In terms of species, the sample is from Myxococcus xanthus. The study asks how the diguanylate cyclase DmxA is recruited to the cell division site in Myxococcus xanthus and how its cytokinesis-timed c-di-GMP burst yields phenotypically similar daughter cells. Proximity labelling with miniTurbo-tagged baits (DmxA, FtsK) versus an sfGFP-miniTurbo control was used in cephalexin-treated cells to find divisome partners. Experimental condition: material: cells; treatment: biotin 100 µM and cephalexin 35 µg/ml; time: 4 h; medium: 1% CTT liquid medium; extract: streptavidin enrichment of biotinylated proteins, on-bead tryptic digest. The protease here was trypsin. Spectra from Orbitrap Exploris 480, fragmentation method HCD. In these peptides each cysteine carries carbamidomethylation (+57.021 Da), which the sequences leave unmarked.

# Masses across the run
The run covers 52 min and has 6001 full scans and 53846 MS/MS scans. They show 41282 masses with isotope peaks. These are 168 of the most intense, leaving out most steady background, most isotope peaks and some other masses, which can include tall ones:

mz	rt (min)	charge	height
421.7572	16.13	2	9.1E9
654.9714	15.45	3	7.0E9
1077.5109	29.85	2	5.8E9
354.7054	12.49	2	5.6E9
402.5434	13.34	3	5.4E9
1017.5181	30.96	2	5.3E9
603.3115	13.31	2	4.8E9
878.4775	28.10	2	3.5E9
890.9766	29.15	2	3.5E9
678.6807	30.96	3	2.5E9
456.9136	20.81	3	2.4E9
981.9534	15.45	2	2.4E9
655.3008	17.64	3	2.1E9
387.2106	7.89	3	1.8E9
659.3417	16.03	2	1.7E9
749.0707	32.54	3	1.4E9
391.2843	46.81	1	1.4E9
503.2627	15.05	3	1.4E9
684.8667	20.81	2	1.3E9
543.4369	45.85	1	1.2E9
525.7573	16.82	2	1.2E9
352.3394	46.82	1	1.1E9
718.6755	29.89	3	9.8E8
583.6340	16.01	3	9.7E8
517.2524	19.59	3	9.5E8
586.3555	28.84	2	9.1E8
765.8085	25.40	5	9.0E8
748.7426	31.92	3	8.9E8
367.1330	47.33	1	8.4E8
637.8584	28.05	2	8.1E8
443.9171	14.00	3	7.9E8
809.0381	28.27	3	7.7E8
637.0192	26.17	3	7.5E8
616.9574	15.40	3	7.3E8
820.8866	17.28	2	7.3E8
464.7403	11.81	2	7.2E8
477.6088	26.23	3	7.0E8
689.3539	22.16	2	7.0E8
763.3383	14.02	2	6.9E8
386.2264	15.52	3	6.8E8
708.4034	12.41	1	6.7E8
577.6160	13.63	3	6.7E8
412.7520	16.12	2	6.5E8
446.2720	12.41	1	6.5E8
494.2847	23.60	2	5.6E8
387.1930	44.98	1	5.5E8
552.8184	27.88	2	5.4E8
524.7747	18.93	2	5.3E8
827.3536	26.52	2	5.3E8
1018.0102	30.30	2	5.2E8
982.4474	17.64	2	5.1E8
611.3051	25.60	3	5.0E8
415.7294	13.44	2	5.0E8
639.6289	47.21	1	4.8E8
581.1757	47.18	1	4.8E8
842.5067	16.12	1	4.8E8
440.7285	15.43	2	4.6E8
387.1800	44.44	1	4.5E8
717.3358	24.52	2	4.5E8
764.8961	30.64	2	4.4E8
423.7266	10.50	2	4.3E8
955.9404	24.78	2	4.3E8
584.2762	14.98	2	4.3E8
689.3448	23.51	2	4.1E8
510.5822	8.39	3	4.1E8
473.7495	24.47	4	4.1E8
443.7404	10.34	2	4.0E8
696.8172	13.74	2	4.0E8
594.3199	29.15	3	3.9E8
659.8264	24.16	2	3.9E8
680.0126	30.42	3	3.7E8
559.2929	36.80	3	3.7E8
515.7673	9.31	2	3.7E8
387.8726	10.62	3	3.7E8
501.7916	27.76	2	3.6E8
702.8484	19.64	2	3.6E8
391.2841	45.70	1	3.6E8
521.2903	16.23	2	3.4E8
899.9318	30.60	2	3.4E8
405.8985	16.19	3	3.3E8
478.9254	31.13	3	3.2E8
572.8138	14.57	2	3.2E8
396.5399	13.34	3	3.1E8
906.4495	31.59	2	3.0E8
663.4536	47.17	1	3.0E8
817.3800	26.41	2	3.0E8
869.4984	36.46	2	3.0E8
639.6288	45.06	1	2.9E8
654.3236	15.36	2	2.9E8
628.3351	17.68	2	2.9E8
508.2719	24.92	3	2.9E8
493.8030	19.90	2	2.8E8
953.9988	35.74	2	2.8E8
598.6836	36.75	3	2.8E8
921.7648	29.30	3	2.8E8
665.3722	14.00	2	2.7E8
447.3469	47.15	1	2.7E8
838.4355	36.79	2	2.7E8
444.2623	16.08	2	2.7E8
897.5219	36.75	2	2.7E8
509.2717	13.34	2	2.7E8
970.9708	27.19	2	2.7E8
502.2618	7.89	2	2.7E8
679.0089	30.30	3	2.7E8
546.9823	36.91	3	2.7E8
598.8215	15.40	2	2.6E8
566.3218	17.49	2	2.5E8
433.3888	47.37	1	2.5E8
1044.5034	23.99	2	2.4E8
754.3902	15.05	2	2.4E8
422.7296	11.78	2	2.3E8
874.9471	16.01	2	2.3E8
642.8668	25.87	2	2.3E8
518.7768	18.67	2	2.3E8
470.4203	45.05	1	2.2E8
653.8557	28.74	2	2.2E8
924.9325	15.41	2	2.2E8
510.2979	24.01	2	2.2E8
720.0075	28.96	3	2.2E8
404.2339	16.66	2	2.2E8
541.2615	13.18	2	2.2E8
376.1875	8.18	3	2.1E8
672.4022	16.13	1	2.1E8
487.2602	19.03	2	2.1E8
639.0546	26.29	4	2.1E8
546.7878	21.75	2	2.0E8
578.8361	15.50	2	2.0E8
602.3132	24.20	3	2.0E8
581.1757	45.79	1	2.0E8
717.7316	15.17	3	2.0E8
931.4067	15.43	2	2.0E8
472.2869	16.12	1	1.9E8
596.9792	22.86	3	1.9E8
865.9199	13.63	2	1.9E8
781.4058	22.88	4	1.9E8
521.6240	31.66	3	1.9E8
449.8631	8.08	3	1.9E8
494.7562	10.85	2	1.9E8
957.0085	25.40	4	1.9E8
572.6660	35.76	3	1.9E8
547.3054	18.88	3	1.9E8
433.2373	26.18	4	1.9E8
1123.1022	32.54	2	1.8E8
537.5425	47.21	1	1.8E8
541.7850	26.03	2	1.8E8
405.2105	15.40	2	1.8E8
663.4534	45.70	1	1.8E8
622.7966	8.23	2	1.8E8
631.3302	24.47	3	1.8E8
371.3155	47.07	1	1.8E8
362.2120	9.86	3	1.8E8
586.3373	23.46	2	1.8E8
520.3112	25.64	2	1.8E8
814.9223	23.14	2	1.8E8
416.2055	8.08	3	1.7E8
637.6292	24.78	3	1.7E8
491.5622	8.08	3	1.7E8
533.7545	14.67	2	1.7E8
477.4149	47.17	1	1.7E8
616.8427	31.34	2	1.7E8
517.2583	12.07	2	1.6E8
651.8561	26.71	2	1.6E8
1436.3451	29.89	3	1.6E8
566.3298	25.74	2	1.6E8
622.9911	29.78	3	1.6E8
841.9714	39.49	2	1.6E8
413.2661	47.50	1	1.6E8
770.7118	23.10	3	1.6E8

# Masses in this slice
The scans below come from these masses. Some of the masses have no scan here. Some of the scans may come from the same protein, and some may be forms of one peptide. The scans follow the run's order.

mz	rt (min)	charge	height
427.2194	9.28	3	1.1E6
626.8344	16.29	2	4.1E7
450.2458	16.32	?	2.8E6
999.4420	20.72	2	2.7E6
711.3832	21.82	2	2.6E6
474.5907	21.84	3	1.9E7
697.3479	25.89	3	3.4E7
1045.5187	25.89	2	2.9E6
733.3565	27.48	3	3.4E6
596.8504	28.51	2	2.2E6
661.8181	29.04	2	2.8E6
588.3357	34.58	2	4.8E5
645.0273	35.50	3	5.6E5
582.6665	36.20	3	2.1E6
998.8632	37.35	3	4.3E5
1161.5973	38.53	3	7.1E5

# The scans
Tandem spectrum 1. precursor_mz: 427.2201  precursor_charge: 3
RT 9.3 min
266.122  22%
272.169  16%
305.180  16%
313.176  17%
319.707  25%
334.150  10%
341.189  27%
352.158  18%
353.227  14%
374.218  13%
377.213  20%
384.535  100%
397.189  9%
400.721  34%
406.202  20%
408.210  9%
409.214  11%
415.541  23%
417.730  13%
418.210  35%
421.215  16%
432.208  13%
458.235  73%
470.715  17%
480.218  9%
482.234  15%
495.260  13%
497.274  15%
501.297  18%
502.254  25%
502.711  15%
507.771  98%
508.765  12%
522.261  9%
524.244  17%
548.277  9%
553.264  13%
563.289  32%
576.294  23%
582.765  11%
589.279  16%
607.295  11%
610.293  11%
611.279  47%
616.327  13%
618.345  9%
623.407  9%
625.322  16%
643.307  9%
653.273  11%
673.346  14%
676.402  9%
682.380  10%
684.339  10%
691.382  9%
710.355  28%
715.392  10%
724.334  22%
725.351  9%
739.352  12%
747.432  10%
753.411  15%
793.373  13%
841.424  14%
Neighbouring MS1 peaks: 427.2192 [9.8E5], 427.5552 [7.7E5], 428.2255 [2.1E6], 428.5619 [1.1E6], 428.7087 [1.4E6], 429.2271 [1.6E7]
Peptide: GAHVDVSRPEGR, 90%
Source protein: NAD-binding oxidoreductase (BHS09_03810, A0AAE6FWH3)
Interpreted peaks: y4 = 458.235, y7 2+ +VSR = 400.721, y9 2+ +VD = 507.771, y10 2+ +H = 576.294, y10 3+ = 384.535, y11 3+ +A = 408.210, b3 +GAH = 266.122, b5 +VD = 480.218, b11 2+ = 553.264, y6-NH3 = 684.339, parent-H2O 3+ = 421.215, HVD internal = 352.158

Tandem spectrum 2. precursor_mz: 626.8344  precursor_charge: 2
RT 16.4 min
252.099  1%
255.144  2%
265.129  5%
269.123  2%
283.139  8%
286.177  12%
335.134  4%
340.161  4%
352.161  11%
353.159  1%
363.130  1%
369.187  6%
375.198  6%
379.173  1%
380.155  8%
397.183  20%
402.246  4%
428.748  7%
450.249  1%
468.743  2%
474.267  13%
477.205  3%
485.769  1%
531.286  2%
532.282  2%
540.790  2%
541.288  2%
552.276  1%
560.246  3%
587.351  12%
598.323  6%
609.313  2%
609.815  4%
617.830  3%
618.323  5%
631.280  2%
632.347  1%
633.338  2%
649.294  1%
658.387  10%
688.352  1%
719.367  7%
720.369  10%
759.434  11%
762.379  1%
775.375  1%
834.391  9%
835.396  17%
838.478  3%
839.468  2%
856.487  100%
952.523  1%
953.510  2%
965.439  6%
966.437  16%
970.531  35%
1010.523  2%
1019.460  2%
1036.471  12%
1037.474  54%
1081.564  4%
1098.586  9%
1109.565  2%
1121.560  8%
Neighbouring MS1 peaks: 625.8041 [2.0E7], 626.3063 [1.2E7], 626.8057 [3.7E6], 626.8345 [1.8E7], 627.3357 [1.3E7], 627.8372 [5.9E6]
Peptide: GPQNPTAIVEAR, 99%
Source protein: Lipoprotein (MXAN_0522, Q1DEY2)
Interpreted peaks: y3 +EAR = 375.198, y4 +V = 474.267, y5 +I = 587.351, y6 +A = 658.387, y7 +T = 759.434, y8 +P = 856.487, y8 2+ = 428.748, y9 +N = 970.531, y9 2+ = 485.769, y10 +Q = 1098.586, y11 2+ +P = 598.323, b3 +GPQ = 283.139, b4 +N = 397.183, y8-H2O = 838.478, y8-NH3 = 839.468, y9-H2O = 952.523, y9-NH3 = 953.510, y10-NH3 = 1081.564, y10-H2O 2+ = 540.790, y10-NH3 2+ = 541.288, b3-H2O = 265.129, b4-H2O = 379.173, b4-NH3 = 380.155, b5-NH3 = 477.205, b7-NH3 = 649.294, b8-NH3 = 762.379, a3 = 255.144, a4 = 369.187, parent-H2O 2+ = 617.830, parent-NH3 2+ = 618.323, PQN internal = 340.161
Probable co-eluting peptide: TIAMDSTEGLGR (2+, m/z 625.80): b3 = 286.177, y4 = 402.246, y5 = 531.286, y7 = 719.367, y8 = 834.391, y9 = 965.439, y10 = 1036.471

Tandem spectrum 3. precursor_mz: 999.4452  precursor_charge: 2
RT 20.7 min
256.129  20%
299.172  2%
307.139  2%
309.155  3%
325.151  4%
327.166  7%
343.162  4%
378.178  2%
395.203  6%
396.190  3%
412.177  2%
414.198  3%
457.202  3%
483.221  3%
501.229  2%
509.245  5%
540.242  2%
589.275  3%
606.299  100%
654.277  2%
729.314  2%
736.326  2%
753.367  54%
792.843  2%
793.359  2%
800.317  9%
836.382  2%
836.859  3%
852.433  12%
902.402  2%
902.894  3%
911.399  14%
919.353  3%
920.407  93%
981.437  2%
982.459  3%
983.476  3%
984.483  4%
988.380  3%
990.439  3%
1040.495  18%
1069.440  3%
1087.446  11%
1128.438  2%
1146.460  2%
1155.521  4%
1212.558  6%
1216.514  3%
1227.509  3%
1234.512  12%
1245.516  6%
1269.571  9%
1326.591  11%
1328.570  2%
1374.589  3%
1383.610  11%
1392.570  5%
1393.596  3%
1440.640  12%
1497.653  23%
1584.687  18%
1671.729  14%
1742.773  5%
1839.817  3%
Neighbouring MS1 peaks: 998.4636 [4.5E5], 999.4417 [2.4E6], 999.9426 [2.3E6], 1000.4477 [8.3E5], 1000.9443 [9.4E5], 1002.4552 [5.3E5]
Peptide: SAPASSGGGGGGDGMVFPNYGR, 99%
Source protein: Uncharacterized protein (MXAN_7354, Q1CVW1)
Interpreted peaks: y3 +YGR = 395.203, y4 +N = 509.245, y5 +P = 606.299, y6 +F = 753.367, y7 +V = 852.433, y8 +M = 983.476, y9 +G = 1040.495, y10 +D = 1155.521, y11 +G = 1212.558, y12 +G = 1269.571, y13 +G = 1326.591, y14 +G = 1383.610, y15 +G = 1440.640, y16 +G = 1497.653, y17 +S = 1584.687, y17 2+ = 792.843, y18 +S = 1671.729, y19 +A = 1742.773, y20 +P = 1839.817, y20 2+ = 920.407, b3 +SAP = 256.129, b4 +A = 327.166, b5 +S = 414.198, b6 +S = 501.229, b10 = 729.314, b15 = 1146.460, b16 +V = 1245.516, b17 +F = 1392.570, y3-NH3 = 378.178, y5-NH3 = 589.275, y20-H2O 2+ = 911.399, b4-H2O = 309.155, b5-H2O = 396.190, b6-H2O = 483.221, b7-H2O = 540.242, b9-H2O = 654.277, b15-H2O = 1128.438, b16-H2O = 1227.509, b17-H2O = 1374.589, a4 = 299.172, parent-H2O 2+ = 990.439, PASS internal = 343.162, PASSGG internal = 457.202, y8 M+1 = 984.483

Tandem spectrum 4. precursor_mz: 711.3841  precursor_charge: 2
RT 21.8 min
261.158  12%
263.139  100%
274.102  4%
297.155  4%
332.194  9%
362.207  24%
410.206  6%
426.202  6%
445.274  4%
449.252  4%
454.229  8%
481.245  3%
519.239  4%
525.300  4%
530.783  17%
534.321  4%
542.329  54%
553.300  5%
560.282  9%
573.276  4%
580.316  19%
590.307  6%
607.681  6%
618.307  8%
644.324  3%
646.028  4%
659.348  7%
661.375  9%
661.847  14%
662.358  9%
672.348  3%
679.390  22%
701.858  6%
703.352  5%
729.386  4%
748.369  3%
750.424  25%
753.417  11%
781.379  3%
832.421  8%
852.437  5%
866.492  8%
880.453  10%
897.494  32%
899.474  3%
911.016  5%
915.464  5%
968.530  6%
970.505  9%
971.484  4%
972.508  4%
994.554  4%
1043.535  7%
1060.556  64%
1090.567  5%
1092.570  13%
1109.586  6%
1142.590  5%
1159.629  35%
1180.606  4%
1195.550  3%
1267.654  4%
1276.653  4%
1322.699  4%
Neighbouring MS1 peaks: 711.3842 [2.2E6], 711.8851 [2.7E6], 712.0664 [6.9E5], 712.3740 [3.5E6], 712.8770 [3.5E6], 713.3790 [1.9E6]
Peptide: VYVYFAHPIANK, 99%
Source protein: Lipoprotein (MXAN_0522, Q1DEY2)
Interpreted peaks: y2 +NK = 261.158, y3 +A = 332.194, y4 +I = 445.274, y5 +P = 542.329, y6 +H = 679.390, y7 +A = 750.424, y8 +F = 897.494, y8 2+ = 449.252, y9 +Y = 1060.556, y9 2+ = 530.783, y10 +V = 1159.629, y10 2+ = 580.316, y11 +Y = 1322.699, y11 2+ = 661.847, b2 +VY = 263.139, b3 +V = 362.207, b5 +YF = 672.348, b9 = 1090.567, y5-NH3 = 525.300, y6-NH3 = 662.358, y9-NH3 = 1043.535, y10-NH3 = 1142.590, VYF internal = 410.206, YVY internal = 426.202, VYFA internal = 481.245
Probable co-eluting peptide: GVSADQISIVSYGK (2+, m/z 712.37): y4 = 454.229, y5 = 553.300, y7 = 753.417, y9 = 994.554, y10 = 1109.586, y12 = 1267.654

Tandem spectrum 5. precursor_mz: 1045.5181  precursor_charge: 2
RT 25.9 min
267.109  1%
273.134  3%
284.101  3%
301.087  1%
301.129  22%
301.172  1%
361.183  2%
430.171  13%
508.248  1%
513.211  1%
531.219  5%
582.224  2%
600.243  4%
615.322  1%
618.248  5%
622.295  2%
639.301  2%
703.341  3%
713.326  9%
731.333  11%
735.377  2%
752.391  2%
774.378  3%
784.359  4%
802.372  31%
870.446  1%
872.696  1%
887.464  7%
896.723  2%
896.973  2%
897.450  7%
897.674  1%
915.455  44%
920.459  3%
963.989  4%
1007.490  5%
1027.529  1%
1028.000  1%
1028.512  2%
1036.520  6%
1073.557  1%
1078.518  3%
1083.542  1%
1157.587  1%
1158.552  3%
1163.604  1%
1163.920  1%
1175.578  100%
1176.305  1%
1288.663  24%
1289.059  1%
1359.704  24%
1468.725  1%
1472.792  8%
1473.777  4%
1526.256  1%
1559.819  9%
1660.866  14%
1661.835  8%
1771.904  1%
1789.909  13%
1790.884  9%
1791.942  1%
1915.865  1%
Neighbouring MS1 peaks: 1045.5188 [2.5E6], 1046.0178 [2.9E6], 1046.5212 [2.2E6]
Peptide: YHETSLALPASGQLNFGER, 99%
Source protein: Lipoprotein (MXAN_0522, Q1DEY2)
Interpreted peaks: y3 +GER = 361.183, y4 +F = 508.248, y5 +N = 622.295, y6 +L = 735.377, y8 +GQ = 920.459, y9 +S = 1007.490, y10 +A = 1078.518, y11 +P = 1175.578, y12 +L = 1288.663, y13 +A = 1359.704, y14 +L = 1472.792, y15 +S = 1559.819, y16 +T = 1660.866, y17 +E = 1789.909, y18 2+ +H = 963.989, b2 +YH = 301.129, b3 +E = 430.171, b4 +T = 531.219, b5 +S = 618.248, b6 +L = 731.333, b7 +A = 802.372, b8 +L = 915.455, b10 +PA = 1083.542, b14 = 1468.725, y11-NH3 = 1158.552, y17-H2O = 1771.904, b4-H2O = 513.211, b5-H2O = 600.243, b6-H2O = 713.326, b7-H2O = 784.359, b8-H2O = 897.450, a2 = 273.134, a6 = 703.341, a7 = 774.378, a8 = 887.464, parent-H2O 2+ = 1036.520, HE internal = 267.109

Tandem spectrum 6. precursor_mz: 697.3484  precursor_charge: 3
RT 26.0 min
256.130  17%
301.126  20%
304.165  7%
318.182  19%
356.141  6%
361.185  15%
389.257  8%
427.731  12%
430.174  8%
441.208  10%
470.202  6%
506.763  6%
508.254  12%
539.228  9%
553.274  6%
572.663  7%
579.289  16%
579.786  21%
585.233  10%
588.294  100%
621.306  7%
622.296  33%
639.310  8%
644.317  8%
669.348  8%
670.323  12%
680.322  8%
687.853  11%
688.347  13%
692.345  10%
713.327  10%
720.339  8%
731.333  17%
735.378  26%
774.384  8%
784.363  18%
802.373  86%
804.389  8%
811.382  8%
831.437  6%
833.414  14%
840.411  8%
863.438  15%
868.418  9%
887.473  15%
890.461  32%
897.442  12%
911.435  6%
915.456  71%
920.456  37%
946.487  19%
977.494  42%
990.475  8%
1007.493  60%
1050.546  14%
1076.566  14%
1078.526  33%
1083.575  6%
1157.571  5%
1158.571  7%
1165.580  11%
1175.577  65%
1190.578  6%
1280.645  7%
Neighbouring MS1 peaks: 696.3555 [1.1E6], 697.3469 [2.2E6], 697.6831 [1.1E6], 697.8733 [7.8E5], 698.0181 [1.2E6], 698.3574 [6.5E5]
The same neutral mass as scan 5, at another charge and at about the same time. Recurring here: that scan's y3, y4, y5, y6, y8, y9, y10 and y11.
Peptide: YHETSLALPASGQLNFGER, 99%
Source protein: Lipoprotein (MXAN_0522, Q1DEY2)
Interpreted peaks: y2 +ER = 304.165, y3 +G = 361.185, y4 +F = 508.254, y5 +N = 622.296, y6 +L = 735.378, y7 +Q = 863.438, y8 +G = 920.456, y9 +S = 1007.493, y10 +A = 1078.526, y11 +P = 1175.577, y11 2+ = 588.294, b2 +YH = 301.126, b3 +E = 430.174, b6 +TSL = 731.333, b7 +A = 802.373, b8 +L = 915.456, b9 2+ +P = 506.763, y9-NH3 = 990.475, y11-H2O = 1157.571, y11-NH3 = 1158.571, y11-H2O 2+ = 579.289, y11-NH3 2+ = 579.786, b6-H2O = 713.327, b7-H2O = 784.363, b8-H2O = 897.442, PAS internal = 256.130, PASGQ internal = 441.208

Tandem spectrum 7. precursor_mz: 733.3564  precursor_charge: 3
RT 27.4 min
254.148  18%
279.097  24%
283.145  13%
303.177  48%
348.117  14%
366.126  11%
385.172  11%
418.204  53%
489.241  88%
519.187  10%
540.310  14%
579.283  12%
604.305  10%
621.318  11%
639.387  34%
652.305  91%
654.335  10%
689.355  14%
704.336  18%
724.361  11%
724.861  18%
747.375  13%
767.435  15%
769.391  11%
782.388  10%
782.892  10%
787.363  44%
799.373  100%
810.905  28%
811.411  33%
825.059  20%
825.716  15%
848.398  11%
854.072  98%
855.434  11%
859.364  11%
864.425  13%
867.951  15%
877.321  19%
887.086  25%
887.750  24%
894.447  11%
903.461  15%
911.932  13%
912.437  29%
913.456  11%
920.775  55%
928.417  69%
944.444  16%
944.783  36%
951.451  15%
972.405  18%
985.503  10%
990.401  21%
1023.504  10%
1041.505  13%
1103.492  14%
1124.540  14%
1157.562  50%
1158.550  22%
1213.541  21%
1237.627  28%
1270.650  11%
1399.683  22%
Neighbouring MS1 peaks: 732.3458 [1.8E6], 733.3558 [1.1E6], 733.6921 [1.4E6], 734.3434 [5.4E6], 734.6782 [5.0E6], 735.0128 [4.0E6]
Peptide: SKGGPIVGASMGDLEFYAN[+0.9840]GAR, 98%
Source protein: Uncharacterized protein (MXAN_7354, Q1CVW1)
Interpreted peaks: y3 +GAR = 303.177, y4 +N[+0.9840] = 418.204, y5 +A = 489.241, y6 +Y = 652.305, y7 +F = 799.373, y8 +E = 928.417, y9 +L = 1041.505, y11 +GD = 1213.541, b6 = 540.310, b7 +V = 639.387, b9 +GA = 767.435, b11 +SM = 985.503, b13 +GD = 1157.562, b13 2+ = 579.283, b14 +L = 1270.650, b15 +E = 1399.683, y9-H2O = 1023.504

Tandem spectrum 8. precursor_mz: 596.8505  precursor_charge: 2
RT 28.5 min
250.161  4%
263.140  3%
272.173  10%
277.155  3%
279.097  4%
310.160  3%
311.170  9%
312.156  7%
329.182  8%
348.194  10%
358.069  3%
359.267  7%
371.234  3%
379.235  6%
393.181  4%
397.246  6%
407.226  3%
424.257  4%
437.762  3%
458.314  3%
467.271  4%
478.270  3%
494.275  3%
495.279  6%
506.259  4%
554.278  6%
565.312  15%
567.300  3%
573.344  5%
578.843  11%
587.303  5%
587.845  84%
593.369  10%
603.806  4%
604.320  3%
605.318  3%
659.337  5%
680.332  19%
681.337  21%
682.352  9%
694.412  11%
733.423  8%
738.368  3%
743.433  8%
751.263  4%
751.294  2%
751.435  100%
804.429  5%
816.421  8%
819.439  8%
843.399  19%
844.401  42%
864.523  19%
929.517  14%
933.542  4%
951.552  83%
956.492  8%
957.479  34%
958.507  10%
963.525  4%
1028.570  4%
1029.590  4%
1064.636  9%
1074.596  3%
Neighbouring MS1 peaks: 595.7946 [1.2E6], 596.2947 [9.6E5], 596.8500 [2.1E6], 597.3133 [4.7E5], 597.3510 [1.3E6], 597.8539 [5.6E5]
Peptide: QLSLGTSFLVK, 99%
Source protein: DUF481 domain-containing protein (MXAN_6090, Q1CZE8)
Interpreted peaks: y3 +LVK = 359.267, y5 +SF = 593.369, y6 +T = 694.412, y7 +G = 751.435, y8 +L = 864.523, y9 +S = 951.552, y10 +L = 1064.636, b3 +QLS = 329.182, y7-H2O = 733.423, y9-H2O = 933.542, y9-H2O 2+ = 467.271, b3-H2O = 311.170, b3-NH3 = 312.156, b4-H2O = 424.257, b8-H2O = 816.421, b9-H2O = 929.517, b10-H2O = 1028.570, parent-H2O 2+ = 587.845, GTSF internal = 393.181
Probable co-eluting peptide: SFLYDAFTAR (2+, m/z 595.80): b3 = 348.194, y4 = 494.275, y5 = 565.312, y7 = 843.399

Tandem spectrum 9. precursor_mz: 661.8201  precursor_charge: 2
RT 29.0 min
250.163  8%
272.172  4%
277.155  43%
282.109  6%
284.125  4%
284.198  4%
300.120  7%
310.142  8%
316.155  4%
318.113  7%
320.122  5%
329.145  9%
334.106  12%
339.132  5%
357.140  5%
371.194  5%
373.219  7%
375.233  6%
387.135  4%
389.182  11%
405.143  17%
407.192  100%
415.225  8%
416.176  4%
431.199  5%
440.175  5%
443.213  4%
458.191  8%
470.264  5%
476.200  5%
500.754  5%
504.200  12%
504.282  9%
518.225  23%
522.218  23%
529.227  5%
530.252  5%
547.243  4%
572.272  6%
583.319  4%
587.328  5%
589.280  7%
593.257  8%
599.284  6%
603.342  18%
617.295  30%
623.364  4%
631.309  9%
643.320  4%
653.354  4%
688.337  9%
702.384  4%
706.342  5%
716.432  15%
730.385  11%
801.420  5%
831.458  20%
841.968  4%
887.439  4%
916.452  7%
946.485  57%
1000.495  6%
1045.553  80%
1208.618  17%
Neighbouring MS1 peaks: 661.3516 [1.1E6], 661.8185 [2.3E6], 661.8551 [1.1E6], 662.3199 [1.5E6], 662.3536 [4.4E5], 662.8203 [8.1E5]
Peptide: AQYETIAEQNR, 60%; else another sequence or form, 40%
Interpreted peaks: y5 = 617.295, y6 +I = 730.385, b5 = 593.257, b6 +I = 706.342, y4-NH3 = 529.227, y5-H2O = 599.284, b6-H2O = 688.337
Probable co-eluting peptide: IYVDDLVESIR (2+, m/z 661.36): b2 = 277.155, y3 = 375.233, y5 = 603.342, y6 = 716.432, y7 = 831.458, y8 = 946.485, y9 = 1045.553, y10 = 1208.618

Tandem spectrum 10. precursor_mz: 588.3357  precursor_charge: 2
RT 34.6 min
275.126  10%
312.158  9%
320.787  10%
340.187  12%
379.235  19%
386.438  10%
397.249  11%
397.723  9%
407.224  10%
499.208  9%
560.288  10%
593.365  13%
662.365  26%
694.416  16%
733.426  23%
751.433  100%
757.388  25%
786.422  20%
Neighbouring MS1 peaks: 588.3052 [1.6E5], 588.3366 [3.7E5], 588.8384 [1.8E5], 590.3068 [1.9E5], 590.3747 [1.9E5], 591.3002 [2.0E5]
Against scan 8, this peptide measures about 17.03 Da lighter. The peaks in common include that scan's y5, y6 and y7. Moved by the same mass: that scan's b3 to 312.158.
Peptide: [-17.0265]-QLSLGTSFLVK, 90%
Source protein: DUF481 domain-containing protein (MXAN_6090, Q1CZE8)
Interpreted peaks: y5 = 593.365, y6 +T = 694.416, y7 +G = 751.433, b3 +[-17.0265]-QLS = 312.158, y7-H2O = 733.426, b4-H2O = 407.224

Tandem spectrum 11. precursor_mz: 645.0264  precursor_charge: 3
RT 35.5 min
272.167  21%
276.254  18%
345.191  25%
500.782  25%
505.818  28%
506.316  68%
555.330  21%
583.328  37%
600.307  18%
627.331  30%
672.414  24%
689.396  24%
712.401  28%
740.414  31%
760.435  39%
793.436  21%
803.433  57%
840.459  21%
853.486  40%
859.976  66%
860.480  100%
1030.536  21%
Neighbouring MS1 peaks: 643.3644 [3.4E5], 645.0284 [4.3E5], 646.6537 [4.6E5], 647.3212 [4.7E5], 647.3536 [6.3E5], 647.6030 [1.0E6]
Peptide: ARGQDVLLFATGSGISAIR isolated at M+1, 90%
Source protein: NAD-binding oxidoreductase (BHS09_03810, A0AAE6FWH3)
Interpreted peaks: y8 = 760.435, b6 = 627.331, b7 +L = 740.414, b8 +L = 853.486, b9 2+ +F = 500.782

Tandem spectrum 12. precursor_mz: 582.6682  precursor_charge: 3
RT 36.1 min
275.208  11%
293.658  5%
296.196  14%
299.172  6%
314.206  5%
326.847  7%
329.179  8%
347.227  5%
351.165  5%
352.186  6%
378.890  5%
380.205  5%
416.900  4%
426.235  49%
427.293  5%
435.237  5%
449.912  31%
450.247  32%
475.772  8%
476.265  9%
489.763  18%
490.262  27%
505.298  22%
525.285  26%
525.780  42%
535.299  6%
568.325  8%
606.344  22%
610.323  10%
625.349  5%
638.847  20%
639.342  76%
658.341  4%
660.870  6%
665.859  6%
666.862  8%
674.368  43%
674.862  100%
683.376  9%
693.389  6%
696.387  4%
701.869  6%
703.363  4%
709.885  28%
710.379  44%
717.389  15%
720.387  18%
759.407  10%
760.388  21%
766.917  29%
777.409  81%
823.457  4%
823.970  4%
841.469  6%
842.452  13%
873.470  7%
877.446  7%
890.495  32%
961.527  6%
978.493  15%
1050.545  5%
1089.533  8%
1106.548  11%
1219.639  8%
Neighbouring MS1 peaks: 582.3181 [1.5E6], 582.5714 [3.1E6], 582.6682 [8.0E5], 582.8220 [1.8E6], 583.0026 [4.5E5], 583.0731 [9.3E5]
Peptide: unidentified
Several fragments fit a peptide of similar m/z: QPAAVHALAHAINAALGNTGTTVK (4+, m/z 582.32): y3 = 347.227, y5 = 505.298, y6 = 606.344, y7 = 720.387, y8 = 777.409, y9 = 890.495, y10 = 961.527

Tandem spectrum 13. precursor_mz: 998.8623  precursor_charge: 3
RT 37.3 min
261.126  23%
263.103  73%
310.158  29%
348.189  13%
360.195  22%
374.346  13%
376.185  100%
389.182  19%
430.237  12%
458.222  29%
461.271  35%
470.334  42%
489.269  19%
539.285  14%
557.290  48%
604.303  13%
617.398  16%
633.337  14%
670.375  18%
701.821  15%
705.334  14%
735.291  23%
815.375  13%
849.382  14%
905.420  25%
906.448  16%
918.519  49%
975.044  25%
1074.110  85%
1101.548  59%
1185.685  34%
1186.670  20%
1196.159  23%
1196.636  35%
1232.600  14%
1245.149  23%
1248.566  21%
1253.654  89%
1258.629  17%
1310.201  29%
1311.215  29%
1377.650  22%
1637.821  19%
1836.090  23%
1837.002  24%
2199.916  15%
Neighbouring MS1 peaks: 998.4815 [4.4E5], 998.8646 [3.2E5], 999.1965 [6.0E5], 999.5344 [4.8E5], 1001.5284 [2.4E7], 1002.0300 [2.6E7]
Peptide: FDLIDDEPTLPLHTTTPAETAVFPIIK, 90%
Source protein: Lipoprotein (MXAN_0522, Q1DEY2)
Interpreted peaks: y4 = 470.334, y5 +F = 617.398, y11 = 1185.685, y17 2+ = 918.519, y18 2+ +L = 975.044, y20 2+ +PT = 1074.110, y22 2+ +DE = 1196.159, y23 2+ +D = 1253.654, y24 2+ +I = 1310.201, b2 +FD = 263.103, b3 +L = 376.185, b4 +I = 489.269, b5 +D = 604.303, y23-NH3 2+ = 1245.149, a3 = 348.189

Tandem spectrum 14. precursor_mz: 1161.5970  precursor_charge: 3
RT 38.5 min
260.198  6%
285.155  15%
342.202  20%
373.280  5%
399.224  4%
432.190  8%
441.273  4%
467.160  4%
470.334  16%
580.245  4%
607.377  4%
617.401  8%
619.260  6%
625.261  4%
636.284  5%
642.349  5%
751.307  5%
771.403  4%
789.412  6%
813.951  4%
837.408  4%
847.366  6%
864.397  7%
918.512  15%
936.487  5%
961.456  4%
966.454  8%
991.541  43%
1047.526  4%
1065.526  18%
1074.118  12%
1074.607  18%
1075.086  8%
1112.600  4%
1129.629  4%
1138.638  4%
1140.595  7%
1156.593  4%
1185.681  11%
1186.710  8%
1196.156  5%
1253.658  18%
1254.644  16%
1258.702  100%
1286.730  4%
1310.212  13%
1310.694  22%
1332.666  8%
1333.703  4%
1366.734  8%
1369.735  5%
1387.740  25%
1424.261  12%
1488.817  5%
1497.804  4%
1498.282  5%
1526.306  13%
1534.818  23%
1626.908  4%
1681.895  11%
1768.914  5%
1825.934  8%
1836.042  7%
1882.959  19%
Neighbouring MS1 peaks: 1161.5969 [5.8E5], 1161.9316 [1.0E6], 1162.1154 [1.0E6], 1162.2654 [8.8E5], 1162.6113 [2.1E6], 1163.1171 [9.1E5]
Compared with scan 13, the neutral mass is about 488.20 Da heavier. Shared peaks include that scan's y4, y5, y11, y17 2+, y20 2+, y22 2+, y23 2+ and y24 2+. Shifted by that mass: that scan's b2 to 751.307 (b7 here), b3 to 864.397 (b8 here).
Peptide: GNLM[+15.9949]GFDLIDDEPTLPLHTTTPAETAVFPIIK, 99%
Source protein: Lipoprotein (MXAN_0522, Q1DEY2)
Interpreted peaks: y2 +IK = 260.198, y3 +I = 373.280, y4 +P = 470.334, y5 +F = 617.401, y11 = 1185.681, y12 +T = 1286.730, y14 +TT = 1488.817, y17 +PLH = 1836.042, y17 2+ = 918.512, y20 2+ +PTL = 1074.118, y21 2+ +E = 1138.638, y22 2+ +D = 1196.156, y23 2+ +D = 1253.658, y24 2+ +I = 1310.212, y25 2+ +L = 1366.734, y26 2+ +D = 1424.261, y27 2+ +F = 1497.804, y28 2+ +G = 1526.306, b3 +GNL = 285.155, b4 +M[+15.9949] = 432.190, b6 +GF = 636.284, b7 +D = 751.307, b8 +L = 864.397, y21-H2O 2+ = 1129.629, b6-NH3 = 619.260, b8-NH3 = 847.366, M[+15.9949]GFD internal = 467.160
Probable co-eluting peptide: VELVGGSFFEPGLPSAEAYLLK (2+, m/z 1162.11): b3 = 342.202, b4 = 441.273, b7 = 642.349, b8 = 789.412, b9 = 936.487, y9 = 991.541, b10 = 1065.526, y12 = 1258.702, y13 = 1387.740, y14 = 1534.818, y15 = 1681.895, y16 = 1768.914, y17 = 1825.934, y18 = 1882.959

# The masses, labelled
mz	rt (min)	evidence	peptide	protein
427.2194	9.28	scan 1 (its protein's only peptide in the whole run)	GAHVDVSRPEGR	NAD-binding oxidoreductase (A0AAE6FWH3) (rests on one peptide)
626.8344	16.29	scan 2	GPQNPTAIVEAR	Lipoprotein (Q1DEY2)
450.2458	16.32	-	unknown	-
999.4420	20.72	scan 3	SAPASSGGGGGGDGMVFPNYGR	Uncharacterized protein (Q1CVW1)
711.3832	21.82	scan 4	VYVYFAHPIANK	Lipoprotein (Q1DEY2)
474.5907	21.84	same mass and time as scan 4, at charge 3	VYVYFAHPIANK	Lipoprotein (Q1DEY2)
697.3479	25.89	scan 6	YHETSLALPASGQLNFGER	Lipoprotein (Q1DEY2)
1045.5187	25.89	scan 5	YHETSLALPASGQLNFGER	Lipoprotein (Q1DEY2)
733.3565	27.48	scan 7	SKGGPIVGASMGDLEFYAN[+0.9840]GAR	Uncharacterized protein (Q1CVW1)
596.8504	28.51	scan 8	QLSLGTSFLVK	DUF481 domain-containing protein (Q1CZE8)
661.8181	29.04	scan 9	AQYETIAEQNR (uncertain)	-
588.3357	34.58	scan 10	[-17.0265]-QLSLGTSFLVK	DUF481 domain-containing protein (Q1CZE8)
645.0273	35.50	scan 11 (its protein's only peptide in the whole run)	ARGQDVLLFATGSGISAIR isolated at M+1	NAD-binding oxidoreductase (A0AAE6FWH3) (rests on one peptide)
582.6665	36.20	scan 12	unknown	-
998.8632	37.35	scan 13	FDLIDDEPTLPLHTTTPAETAVFPIIK	Lipoprotein (Q1DEY2)
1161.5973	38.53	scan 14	GNLM[+15.9949]GFDLIDDEPTLPLHTTTPAETAVFPIIK	Lipoprotein (Q1DEY2)

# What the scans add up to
- Scans 1 and 11: 2 peptides of NAD-binding oxidoreductase (BHS09_03810, A0AAE6FWH3). These scans cover residues 87-98 and 105-123 of its 230 residues.
- Scans 2, 4, 5, 6, 13 and 14: 5 peptides of Lipoprotein (MXAN_0522, Q1DEY2). These scans cover residues 380-422 and 451-482 of its 548 residues.
- Scans 3 and 7: 2 peptides of Uncharacterized protein (MXAN_7354, Q1CVW1). These scans cover residues 57-100 of its 184 residues.